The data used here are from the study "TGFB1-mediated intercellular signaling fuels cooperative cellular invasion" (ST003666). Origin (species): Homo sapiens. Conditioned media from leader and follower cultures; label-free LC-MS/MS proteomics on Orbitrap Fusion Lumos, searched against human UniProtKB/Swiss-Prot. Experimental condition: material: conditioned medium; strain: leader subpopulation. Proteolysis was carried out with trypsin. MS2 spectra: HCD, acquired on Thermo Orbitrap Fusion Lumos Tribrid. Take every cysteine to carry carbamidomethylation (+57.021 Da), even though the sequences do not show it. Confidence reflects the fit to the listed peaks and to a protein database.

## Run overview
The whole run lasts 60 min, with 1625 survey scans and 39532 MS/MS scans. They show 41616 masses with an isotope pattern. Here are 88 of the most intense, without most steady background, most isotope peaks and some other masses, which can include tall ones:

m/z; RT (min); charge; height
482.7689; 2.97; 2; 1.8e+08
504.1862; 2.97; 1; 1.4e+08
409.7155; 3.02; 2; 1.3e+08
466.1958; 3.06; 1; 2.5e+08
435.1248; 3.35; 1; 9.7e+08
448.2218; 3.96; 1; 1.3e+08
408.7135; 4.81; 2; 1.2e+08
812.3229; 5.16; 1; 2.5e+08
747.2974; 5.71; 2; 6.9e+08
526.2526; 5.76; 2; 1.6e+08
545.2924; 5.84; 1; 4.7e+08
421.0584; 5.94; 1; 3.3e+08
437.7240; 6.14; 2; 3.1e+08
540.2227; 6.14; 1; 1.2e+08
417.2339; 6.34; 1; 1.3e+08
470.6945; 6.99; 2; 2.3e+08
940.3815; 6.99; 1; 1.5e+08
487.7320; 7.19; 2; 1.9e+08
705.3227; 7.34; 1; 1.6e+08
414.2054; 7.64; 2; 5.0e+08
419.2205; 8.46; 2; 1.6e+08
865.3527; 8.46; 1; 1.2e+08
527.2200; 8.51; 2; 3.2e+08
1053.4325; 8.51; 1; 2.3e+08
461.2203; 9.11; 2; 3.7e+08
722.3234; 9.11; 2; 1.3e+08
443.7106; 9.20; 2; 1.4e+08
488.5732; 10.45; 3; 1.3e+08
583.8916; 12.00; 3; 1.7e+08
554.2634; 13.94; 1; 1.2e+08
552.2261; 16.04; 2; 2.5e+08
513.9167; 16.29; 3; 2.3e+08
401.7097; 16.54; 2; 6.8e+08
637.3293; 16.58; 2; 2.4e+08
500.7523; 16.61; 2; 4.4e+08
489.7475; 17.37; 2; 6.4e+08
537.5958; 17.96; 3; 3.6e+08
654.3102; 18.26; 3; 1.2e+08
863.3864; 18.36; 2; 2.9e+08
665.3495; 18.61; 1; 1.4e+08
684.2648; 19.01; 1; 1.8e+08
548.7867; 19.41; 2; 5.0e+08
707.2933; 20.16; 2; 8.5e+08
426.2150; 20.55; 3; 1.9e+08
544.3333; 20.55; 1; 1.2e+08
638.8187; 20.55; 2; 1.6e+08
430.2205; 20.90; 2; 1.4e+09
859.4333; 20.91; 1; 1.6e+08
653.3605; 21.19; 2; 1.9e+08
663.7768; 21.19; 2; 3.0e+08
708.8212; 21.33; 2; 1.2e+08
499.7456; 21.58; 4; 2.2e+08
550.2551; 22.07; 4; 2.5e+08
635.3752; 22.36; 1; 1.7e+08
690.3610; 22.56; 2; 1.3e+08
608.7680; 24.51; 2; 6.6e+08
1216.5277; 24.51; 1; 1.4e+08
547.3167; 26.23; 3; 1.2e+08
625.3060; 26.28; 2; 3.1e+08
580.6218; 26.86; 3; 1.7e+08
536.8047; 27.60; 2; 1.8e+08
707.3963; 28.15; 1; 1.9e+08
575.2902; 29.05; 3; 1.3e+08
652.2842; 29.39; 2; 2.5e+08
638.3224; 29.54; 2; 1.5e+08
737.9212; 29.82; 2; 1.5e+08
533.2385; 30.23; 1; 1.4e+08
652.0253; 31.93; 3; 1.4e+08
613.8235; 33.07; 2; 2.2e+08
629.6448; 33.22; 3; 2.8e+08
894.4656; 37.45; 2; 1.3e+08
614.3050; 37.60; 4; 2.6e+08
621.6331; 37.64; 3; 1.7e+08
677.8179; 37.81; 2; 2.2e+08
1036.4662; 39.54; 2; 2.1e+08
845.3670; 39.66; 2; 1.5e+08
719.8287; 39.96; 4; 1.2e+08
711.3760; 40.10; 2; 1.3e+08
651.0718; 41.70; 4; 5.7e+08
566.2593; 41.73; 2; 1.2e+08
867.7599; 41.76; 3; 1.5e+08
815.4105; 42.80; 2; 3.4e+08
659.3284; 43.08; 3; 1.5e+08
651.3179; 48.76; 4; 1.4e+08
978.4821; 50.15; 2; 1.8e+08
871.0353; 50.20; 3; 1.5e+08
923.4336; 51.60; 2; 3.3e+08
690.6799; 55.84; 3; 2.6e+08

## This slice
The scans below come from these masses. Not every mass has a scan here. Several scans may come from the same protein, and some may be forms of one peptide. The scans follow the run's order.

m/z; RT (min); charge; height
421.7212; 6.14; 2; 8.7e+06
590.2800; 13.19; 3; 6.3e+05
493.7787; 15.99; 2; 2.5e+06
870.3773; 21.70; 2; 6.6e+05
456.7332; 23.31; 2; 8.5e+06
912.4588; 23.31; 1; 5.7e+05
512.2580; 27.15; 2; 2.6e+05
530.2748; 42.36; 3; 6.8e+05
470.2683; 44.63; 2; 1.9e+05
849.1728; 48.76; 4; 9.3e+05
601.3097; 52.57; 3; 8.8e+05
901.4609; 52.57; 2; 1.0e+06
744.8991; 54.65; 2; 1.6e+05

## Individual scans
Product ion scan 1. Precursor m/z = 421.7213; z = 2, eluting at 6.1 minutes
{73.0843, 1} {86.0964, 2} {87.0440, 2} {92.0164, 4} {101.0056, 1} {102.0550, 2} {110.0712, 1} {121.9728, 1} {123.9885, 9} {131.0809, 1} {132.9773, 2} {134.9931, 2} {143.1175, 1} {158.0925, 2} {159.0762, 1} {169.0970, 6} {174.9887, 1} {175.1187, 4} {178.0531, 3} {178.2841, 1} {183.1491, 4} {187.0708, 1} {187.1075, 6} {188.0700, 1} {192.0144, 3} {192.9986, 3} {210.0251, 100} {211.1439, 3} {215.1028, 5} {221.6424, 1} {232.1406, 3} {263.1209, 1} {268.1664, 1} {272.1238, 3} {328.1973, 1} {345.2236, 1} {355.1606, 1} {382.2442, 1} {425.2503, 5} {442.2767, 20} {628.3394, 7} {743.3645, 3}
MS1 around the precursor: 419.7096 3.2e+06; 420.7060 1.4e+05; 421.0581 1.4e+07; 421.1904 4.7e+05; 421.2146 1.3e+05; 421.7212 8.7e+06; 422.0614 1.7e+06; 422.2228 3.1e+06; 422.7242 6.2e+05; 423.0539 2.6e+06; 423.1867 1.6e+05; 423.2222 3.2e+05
Peptide call: VDGEPLGR
Match confidence: firm
Not ruled out: none found
Peak identities: y(4) 442.28 | y(6) 628.34 | a(2) 187.11 | b(2) 215.10 | y(4)-17 425.25 | y(1) 175.12 | y(7) 743.36 | b(3) 272.12 | y(2) 232.14 | imm E 102.06 | imm L/I 86.10 | y(1)-17 158.09 | y(3)-17 328.20 | y(3) 345.22 | int(PLG) 268.17 | y(4)^2+ 221.64

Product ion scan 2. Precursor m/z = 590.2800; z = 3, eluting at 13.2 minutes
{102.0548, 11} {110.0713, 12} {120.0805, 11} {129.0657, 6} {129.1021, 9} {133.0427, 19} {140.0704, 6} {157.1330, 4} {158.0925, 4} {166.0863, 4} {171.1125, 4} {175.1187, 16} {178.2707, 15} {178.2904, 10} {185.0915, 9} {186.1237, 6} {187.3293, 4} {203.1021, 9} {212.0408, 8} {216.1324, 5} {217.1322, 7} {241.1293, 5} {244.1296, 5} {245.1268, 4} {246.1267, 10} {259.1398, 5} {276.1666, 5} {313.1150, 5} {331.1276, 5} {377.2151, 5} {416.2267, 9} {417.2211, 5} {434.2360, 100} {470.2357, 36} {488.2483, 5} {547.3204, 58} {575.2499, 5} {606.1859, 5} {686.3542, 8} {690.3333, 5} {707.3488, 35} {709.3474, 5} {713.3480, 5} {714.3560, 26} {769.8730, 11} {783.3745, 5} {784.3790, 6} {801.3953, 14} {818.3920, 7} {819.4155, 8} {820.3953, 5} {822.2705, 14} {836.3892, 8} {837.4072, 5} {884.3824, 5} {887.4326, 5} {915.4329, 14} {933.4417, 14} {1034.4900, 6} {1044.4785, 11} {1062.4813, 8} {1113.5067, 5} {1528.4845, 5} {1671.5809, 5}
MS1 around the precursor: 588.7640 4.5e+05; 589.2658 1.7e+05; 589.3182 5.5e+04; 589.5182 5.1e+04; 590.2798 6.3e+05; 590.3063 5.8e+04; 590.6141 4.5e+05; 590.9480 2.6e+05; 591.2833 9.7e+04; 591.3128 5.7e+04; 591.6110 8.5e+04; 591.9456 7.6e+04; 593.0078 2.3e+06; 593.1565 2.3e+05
Peptide call: ETTRPFSNECLGTTR
Match confidence: firm
Not ruled out: none found
Peak identities: y(4) 434.24 | y(5) 547.32 | b(4)-18 470.24 | y(6) 707.35 | b(6)-18 714.36 | imm C(cam) 133.04 | y(1) 175.12 | b(8) 933.44 | b(7)-18 801.40 | b(8)-18 915.43 | y(13)^2+ 769.87 | imm F 120.08 | a(1) 102.05 | b(9)-18 1044.48 | a(2) 203.10 | y(4)-18 416.23 | y(7) 836.39 | b(9) 1062.48 | int(PF-28) 217.13 | a(9) 1034.49 | b(4) 488.25 | int(PFSNE) 575.25 | y(2) 276.17 | int(SNE-18) 313.12 | y(2)-17 259.14 | y(14)^2+ 820.40 | int(SNE) 331.13 | y(3) 377.22 | y(1)-17 158.09 | int(LG) 171.11 | int(PF) 245.13

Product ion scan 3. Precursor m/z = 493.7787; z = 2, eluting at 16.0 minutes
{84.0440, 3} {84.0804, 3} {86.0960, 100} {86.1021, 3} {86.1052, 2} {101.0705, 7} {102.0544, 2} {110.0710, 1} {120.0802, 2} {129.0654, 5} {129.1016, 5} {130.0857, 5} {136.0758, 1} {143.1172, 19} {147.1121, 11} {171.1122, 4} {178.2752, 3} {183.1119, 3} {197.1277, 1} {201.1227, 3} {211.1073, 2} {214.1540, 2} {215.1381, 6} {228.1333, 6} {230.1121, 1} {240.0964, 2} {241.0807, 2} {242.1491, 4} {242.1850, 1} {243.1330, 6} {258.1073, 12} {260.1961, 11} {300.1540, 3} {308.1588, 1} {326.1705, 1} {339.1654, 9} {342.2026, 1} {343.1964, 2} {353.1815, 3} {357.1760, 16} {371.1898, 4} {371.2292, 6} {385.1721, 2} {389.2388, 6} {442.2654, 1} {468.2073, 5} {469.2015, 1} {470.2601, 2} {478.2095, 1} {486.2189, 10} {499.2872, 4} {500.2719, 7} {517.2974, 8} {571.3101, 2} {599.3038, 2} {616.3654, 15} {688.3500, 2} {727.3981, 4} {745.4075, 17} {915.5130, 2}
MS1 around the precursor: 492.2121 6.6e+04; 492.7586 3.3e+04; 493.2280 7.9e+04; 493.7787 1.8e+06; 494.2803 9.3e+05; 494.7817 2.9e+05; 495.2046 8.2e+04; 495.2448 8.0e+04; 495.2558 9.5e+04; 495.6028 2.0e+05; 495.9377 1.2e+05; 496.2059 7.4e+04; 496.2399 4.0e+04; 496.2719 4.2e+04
Peptide call: AGIEVQEIK
Match confidence: firm
Not ruled out: none found
Peak identities: imm L/I 86.10 | int(GI-28) 143.12 | y(6) 745.41 | int(EVQ) 357.18 | y(5) 616.37 | int(QE) 258.11 | y(2) 260.20 | y(1) 147.11 | int(EVQE) 486.22 | int(EVQ-18) 339.17 | y(4) 517.30 | a(2) 101.07 | y(4)-17 500.27 | int(IE-28) 215.14 | y(3) 389.24 | y(3)-18 371.23 | int(IE) 243.13 | int(VQ) 228.13 | y(1)-18 129.10 | b(2) 129.07 | y(1)-17 130.09 | y(6)-18 727.40 | b(4) 371.19 | y(4)-18 499.29 | int(GI) 171.11 | b(3) 242.15 | imm K-17 84.08 | imm E-18 84.04 | int(GIE) 300.15 | b(4)-18 353.18 | imm E 102.05 | int(QE-18) 240.10 | b(5) 470.26 | y(8) 915.51 | a(4) 343.20 | a(3) 214.15 | a(5) 442.27 | y(2)-18 242.19 | int(IEV) 342.20 | int(QE-28) 230.11

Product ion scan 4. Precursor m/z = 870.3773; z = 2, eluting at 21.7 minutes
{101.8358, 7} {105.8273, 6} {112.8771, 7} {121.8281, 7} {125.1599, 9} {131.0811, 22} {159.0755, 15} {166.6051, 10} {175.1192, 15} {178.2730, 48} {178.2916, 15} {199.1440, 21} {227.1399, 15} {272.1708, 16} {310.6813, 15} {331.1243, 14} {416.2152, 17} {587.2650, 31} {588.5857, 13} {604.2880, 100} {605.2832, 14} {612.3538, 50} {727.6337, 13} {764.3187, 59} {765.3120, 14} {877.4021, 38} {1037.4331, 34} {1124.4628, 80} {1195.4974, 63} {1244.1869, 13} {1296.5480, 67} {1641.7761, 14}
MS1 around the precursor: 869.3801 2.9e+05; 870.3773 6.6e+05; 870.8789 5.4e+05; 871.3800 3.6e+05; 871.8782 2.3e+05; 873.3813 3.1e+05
Peptide call: SADGLTASCLCPATCR
Match confidence: firm
Not ruled out: none found
Peak identities: y(5) 604.29 | y(9) 1124.46 | y(11) 1296.55 | y(10) 1195.50 | y(6) 764.32 | y(7) 877.40 | y(8) 1037.43 | y(5)-17 587.27 | a(2) 131.08 | b(2) 159.08 | y(1) 175.12 | b(4) 331.12

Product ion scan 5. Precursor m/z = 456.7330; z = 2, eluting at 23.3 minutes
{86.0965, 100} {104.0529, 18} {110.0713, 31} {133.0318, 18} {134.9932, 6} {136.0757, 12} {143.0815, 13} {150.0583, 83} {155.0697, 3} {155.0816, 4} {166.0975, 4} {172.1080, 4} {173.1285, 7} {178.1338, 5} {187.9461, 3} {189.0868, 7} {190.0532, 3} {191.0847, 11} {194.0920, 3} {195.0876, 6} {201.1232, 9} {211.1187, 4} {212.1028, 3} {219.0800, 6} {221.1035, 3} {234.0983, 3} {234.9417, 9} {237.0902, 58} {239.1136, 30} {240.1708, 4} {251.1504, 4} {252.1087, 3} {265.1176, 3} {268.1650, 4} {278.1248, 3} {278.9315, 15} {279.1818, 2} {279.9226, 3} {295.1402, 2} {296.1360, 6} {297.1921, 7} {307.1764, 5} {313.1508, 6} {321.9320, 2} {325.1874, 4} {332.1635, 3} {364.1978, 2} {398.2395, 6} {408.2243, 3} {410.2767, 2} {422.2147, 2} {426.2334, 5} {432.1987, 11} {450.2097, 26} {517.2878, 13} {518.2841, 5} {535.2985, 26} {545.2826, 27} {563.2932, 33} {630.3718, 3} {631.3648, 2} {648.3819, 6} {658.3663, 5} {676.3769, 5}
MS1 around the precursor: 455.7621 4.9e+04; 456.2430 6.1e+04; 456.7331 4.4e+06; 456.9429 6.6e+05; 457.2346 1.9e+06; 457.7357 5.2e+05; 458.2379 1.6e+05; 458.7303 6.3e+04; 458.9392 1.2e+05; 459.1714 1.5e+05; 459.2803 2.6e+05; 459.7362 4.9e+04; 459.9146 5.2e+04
Peptide call: HTGPGILSM
Match confidence: good
Not ruled out: HTGPGLLSM (speculative)
Peak identities (best match): imm L/I 86.10 | y(1) 150.06 | y(2) 237.09 | b(6) 563.29 | imm H 110.07 | b(2) 239.11 | b(6)-18 545.28 | a(6) 535.30 | b(5) 450.21 | imm M 104.05 | b(5)-18 432.20 | int(LS) 201.12 | int(LS-28) 173.13 | b(3) 296.14 | a(7) 648.38 | y(2)-18 219.08 | int(TGPG) 313.15 | b(7)-18 658.37 | b(7) 676.38 | int(GPGI) 325.19 | a(2) 211.12 | int(GP) 155.08 | int(PGI) 268.17 | int(GPG) 212.10 | b(2)-18 221.10 | y(3)-18 332.16 | b(3)-18 278.12 | a(5) 422.21

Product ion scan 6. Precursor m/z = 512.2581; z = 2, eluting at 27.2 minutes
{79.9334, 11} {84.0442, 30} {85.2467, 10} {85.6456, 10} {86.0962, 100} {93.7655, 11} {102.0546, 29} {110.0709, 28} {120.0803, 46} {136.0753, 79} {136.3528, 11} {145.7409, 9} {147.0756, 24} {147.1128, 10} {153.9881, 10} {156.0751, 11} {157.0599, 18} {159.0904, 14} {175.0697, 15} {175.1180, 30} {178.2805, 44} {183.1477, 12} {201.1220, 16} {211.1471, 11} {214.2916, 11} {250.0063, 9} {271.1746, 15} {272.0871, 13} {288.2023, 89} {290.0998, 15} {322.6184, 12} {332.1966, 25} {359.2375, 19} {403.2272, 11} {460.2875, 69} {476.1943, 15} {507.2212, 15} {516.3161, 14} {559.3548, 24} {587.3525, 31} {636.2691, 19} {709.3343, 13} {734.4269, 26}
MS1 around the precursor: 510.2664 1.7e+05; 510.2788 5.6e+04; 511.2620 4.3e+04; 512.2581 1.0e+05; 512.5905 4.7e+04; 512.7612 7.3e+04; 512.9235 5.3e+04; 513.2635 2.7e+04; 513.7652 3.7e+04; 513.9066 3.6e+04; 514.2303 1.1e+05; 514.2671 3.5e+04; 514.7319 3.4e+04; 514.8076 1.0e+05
Peptide call: SSDFALDIR
Match confidence: firm
Not ruled out: none found
Peak identities: imm L/I 86.10 | y(2) 288.20 | imm F 120.08 | y(5) 587.35 | y(1) 175.12 | y(6) 734.43 | int(FAL) 332.20 | a(2) 147.08 | b(2)-18 157.06 | y(2)-17 271.17 | b(2) 175.07 | b(3) 290.10 | y(4) 516.32 | b(3)-18 272.09 | y(3) 403.23

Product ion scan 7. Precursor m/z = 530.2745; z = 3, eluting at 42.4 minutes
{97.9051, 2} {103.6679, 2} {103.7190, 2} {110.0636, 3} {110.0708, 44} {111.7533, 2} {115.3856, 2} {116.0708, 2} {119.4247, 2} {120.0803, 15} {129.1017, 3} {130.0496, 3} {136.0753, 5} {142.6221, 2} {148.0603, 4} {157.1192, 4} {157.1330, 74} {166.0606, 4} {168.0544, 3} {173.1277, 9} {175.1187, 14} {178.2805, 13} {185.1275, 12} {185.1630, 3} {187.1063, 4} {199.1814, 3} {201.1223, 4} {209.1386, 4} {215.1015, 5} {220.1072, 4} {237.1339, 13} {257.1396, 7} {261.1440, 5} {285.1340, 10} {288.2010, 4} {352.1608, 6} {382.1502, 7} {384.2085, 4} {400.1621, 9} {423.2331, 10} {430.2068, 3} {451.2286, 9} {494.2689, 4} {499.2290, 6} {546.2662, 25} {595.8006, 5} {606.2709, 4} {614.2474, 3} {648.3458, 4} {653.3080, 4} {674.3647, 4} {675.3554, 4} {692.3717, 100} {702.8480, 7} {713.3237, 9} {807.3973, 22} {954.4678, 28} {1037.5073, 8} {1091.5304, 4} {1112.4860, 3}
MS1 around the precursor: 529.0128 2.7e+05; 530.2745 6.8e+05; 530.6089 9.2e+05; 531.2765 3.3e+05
Peptide call: AIVDVHFDPTTAFR
Match confidence: firm
Not ruled out: none found
Peak identities: y(6) 692.37 | a(2) 157.13 | imm H 110.07 | y(8) 954.47 | y(9)^2+ 546.27 | y(7) 807.40 | imm F 120.08 | y(1) 175.12 | int(VH) 237.13 | b(2) 185.13 | int(HF) 285.13 | int(HFD) 400.16 | int(VDVH) 451.23 | y(12)^2+ 702.85 | int(HF-28) 257.14 | int(DVHF) 499.23 | int(DVH) 352.16 | y(10)^2+ 595.80 | int(VD) 215.10 | int(VD-28) 187.11 | y(6)-18 674.36 | y(9) 1091.53 | y(4) 494.27 | y(11)^2+ 653.31 | int(VH-28) 209.14

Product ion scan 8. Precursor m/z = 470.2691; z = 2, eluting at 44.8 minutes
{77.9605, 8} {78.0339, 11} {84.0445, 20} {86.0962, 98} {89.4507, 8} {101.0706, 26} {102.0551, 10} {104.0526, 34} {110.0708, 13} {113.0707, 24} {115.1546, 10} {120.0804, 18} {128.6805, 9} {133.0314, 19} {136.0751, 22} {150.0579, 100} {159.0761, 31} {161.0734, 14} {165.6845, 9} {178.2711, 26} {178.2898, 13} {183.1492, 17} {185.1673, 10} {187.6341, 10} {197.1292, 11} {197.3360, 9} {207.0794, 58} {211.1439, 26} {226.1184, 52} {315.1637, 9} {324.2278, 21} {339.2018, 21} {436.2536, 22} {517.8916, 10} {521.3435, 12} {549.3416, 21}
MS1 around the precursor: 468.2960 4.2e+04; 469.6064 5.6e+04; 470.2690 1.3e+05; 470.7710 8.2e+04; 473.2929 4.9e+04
Peptide call: LPQPLIAGM
Match confidence: firm
Not ruled out: none found
Peak identities: y(1) 150.06 | imm L/I 86.10 | y(2) 207.08 | int(PQ) 226.12 | imm M 104.05 | imm Q 101.07 | b(2) 211.14 | b(4) 436.25 | b(5) 549.34 | int(PLI) 324.23 | b(3) 339.20 | imm Q-17 84.04 | a(2) 183.15 | a(5) 521.34

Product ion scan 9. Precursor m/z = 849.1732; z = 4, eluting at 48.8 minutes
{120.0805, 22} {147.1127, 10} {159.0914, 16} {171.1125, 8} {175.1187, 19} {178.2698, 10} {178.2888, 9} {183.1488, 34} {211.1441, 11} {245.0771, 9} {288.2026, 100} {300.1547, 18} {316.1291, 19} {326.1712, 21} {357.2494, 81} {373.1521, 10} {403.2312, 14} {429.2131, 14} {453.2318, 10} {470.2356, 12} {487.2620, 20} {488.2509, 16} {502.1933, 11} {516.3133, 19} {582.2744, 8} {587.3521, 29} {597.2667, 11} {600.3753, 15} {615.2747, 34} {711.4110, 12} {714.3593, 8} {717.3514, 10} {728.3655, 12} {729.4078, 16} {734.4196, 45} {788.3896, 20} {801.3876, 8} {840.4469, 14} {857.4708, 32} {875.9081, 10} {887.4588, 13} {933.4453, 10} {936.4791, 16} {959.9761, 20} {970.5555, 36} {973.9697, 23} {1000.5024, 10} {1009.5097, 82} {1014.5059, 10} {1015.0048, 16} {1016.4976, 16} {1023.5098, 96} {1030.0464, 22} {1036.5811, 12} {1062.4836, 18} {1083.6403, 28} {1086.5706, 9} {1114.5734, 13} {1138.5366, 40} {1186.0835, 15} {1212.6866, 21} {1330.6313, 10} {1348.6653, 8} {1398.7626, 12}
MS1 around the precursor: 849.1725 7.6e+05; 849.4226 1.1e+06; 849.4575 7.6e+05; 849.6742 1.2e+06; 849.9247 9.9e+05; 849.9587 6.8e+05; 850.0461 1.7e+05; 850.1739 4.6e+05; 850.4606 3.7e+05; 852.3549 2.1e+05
Relative to scan 2, this peptide measures about 1624.85 Da heavier. The peaks in common include that scan's b(4), b(8), b(9) and y(1).
Peptide call: ETTRPFSNECLGTTRPVVPIDSSDFALDIR
Match confidence: firm
Not ruled out: none found
Peak identities: y(2) 288.20 | y(9) 1023.51 | y(6) 734.42 | y(10) 1138.54 | int(PI-28) 183.15 | y(5) 587.35 | b(17)^2+ 973.97 | y(19)^2+ 1030.05 | imm F 120.08 | int(PID) 326.17 | y(4) 516.31 | y(1) 175.12 | int(ALD) 300.15 | b(9) 1062.48 | y(8) 936.48 | b(4) 488.25 | b(18)-17^2+ 1015.00 | b(21)^2+ 1186.08 | y(3) 403.23 | b(4)-18 470.24 | int(PI) 211.14 | b(15)^2+ 875.91 | b(18)-18^2+ 1014.51 | b(24)^2+ 1330.63 | b(8) 933.45 | y(20)^2+ 1086.57 | int(LG) 171.11 | b(6)-18 714.36 | b(7)-18 801.39 | y(12) 1348.67

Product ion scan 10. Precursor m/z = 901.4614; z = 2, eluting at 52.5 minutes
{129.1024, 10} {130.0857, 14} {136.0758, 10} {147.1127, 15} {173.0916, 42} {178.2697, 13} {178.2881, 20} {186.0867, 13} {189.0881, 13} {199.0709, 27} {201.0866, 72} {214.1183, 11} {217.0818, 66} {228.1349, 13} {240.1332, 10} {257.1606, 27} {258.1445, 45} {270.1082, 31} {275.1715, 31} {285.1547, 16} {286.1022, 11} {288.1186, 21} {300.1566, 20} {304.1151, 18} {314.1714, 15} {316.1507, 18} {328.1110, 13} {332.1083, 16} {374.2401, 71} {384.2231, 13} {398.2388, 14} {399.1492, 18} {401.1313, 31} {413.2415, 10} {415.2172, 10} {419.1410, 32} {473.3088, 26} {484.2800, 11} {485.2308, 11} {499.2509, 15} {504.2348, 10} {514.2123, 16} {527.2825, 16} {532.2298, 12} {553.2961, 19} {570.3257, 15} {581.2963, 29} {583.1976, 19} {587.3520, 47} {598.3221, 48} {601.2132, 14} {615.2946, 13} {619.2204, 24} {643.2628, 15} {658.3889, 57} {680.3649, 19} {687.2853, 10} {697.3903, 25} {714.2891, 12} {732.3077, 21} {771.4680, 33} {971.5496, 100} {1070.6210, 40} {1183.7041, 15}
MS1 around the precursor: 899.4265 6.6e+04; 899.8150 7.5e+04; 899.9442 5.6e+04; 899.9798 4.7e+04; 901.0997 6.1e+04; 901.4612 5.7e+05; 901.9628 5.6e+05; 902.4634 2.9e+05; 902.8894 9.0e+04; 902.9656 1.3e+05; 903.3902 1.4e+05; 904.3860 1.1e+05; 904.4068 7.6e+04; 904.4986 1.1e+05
Peptide call: AESESDLVAEIANVVQK
Match confidence: firm
Not ruled out: none found
Peak identities: y(9) 971.55 | b(2) 201.09 | y(3) 374.24 | int(ES) 217.08 | y(6) 658.39 | y(5) 587.35 | y(2)-17 258.14 | a(2) 173.09 | y(10) 1070.62 | y(7) 771.47 | int(SESD) 419.14 | y(2) 275.17 | b(3)-18 270.11 | int(ES-18) 199.07 | y(2)-18 257.16 | y(4) 473.31 | b(6) 619.22 | b(7) 732.31 | b(3) 288.12 | int(VAE) 300.16 | b(4)-18 399.15 | int(SES) 304.12 | int(SDL) 316.15 | int(ESD) 332.11 | int(ANV) 285.15 | y(1) 147.11 | y(5)-17 570.33 | y(11) 1183.70 | int(AEI) 314.17 | int(IANV) 398.24 | b(6)-18 601.21 | y(1)-17 130.09 | int(AN) 186.09 | int(VQ) 228.13 | int(ANVV) 384.22 | int(ES-28) 189.09 | b(7)-18 714.29 | int(NV) 214.12 | int(SES-18) 286.10 | int(LVAE) 413.24 | int(SDLV) 415.22 | y(1)-18 129.10

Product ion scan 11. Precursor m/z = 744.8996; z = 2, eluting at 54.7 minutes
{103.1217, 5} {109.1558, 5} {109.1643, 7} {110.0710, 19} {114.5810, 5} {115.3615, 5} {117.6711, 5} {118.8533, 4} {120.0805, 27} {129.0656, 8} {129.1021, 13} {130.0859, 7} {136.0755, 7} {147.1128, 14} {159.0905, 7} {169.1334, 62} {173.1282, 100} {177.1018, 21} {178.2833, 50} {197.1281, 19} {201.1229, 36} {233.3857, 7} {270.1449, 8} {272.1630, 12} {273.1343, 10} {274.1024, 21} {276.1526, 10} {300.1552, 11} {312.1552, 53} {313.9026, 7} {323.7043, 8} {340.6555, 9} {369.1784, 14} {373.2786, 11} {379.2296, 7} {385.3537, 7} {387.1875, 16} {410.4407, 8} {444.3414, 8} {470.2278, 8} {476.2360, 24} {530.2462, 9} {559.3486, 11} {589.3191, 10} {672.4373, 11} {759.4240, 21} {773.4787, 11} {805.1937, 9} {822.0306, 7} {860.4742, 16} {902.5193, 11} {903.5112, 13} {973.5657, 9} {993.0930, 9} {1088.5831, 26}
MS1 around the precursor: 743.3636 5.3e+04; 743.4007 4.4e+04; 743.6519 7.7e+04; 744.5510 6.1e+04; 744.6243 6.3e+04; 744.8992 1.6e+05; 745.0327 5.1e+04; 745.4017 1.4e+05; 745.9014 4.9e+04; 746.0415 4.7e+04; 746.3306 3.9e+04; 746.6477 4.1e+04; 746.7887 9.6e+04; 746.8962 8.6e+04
Peptide call: GFPVDLTGLIAEEK
Match confidence: firm
Not ruled out: none found
Peak identities: int(PVD) 312.16 | imm F 120.08 | y(10) 1088.58 | y(4) 476.24 | y(7) 759.42 | a(2) 177.10 | y(8) 860.47 | y(3)-18 387.19 | y(1) 147.11 | y(1)-18 129.10 | int(LTG) 272.16 | y(2) 276.15 | y(5) 589.32 | y(9) 973.57 | y(1)-17 130.09

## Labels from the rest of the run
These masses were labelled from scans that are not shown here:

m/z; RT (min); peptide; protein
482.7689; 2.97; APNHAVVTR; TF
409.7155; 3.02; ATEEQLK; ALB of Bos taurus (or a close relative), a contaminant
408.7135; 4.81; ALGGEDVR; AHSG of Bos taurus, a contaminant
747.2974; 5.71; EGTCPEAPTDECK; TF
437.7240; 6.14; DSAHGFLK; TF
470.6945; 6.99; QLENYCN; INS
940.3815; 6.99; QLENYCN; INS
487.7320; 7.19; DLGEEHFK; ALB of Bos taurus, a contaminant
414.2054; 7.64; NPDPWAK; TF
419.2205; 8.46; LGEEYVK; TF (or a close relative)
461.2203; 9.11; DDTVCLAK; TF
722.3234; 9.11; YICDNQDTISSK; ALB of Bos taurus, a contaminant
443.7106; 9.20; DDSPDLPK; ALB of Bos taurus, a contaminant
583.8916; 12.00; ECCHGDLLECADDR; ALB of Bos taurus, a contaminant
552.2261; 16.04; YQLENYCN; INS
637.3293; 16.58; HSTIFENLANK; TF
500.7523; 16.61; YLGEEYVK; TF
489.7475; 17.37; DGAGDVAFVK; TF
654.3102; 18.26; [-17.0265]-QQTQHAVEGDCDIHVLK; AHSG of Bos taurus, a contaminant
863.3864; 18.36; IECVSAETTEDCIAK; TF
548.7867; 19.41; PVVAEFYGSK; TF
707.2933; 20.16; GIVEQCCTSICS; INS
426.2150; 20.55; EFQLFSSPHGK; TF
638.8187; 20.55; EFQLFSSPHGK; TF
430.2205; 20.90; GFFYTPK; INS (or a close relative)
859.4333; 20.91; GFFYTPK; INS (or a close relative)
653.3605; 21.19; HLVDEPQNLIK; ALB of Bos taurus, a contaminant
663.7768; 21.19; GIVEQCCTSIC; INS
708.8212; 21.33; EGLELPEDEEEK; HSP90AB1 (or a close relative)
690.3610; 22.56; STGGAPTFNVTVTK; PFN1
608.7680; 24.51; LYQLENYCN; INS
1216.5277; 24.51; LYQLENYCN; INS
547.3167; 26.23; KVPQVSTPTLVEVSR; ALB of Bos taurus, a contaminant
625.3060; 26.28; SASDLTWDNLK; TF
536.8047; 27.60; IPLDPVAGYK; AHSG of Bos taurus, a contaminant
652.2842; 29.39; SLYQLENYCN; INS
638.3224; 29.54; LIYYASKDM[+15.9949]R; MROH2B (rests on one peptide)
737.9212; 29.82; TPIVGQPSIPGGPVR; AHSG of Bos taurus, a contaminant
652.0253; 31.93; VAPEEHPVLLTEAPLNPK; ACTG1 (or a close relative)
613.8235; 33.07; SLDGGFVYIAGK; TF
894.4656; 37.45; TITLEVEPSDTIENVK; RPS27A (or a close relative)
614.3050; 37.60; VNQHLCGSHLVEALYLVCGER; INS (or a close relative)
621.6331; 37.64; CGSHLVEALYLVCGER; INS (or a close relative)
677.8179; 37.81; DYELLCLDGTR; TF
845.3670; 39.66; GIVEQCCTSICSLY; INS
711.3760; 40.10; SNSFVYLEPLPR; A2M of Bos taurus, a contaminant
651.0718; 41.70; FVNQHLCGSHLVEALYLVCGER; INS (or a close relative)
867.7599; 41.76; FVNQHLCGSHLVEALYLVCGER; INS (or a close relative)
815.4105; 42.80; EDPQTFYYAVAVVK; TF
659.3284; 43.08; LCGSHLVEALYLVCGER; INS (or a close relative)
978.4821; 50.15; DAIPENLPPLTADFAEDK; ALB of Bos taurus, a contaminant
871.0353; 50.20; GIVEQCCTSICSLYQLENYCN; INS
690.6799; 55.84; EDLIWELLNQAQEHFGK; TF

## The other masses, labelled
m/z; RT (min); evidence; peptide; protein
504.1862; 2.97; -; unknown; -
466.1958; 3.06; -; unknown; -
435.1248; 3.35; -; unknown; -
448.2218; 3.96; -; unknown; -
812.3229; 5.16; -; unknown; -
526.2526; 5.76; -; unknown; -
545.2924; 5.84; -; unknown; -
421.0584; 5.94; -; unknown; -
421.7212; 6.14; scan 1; VDGEPLGR; PPIA
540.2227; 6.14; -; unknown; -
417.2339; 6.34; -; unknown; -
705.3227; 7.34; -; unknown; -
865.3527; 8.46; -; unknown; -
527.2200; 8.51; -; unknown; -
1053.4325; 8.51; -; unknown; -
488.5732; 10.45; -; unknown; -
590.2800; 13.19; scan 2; ETTRPFSNECLGTTR; PAM
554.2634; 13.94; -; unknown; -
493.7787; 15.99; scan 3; AGIEVQEIK; PAM
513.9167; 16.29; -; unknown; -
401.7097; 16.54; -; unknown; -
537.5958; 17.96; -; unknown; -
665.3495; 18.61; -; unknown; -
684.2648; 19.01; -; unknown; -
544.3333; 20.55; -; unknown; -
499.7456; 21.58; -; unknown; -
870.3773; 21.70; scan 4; SADGLTASCLCPATCR; AGRN
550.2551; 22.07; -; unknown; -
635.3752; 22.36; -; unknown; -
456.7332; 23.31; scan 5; HTGPGILSM; PPIA (or a close relative)
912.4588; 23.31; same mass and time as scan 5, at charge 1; HTGPGILSM; PPIA (or a close relative)
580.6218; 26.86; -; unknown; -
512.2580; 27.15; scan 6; SSDFALDIR; PAM
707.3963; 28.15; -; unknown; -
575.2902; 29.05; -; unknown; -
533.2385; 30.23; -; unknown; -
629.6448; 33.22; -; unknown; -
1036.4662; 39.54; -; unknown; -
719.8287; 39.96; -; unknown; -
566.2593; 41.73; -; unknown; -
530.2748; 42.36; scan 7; AIVDVHFDPTTAFR; AGRN
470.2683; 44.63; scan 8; LPQPLIAGM; PAM
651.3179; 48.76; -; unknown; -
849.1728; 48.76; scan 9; ETTRPFSNECLGTTRPVVPIDSSDFALDIR; PAM
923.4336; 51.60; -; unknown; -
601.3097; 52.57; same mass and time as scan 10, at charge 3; AESESDLVAEIANVVQK; PAM
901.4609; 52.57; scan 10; AESESDLVAEIANVVQK; PAM
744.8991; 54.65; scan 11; GFPVDLTGLIAEEK; AARS1

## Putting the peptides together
- Scans 1 and 5: 2 peptides of Peptidyl-prolyl cis-trans isomerase A (PPIA, P62937). These scans cover residues 12-19 and 92-100 of its 165 residues. 1 of the peptides could also come from a close relative.
- Scans 2, 3, 6, 8, 9 and 10: 6 peptides of Peptidyl-glycine alpha-amidating monooxygenase (PAM, P19021). These scans cover residues 33-62, 191-199, 416-432 and 820-828 of its 973 residues.
- Scans 4 and 7: 2 peptides of Agrin (AGRN, O00468). These scans cover residues 262-277 and 1202-1215 of its 2068 residues.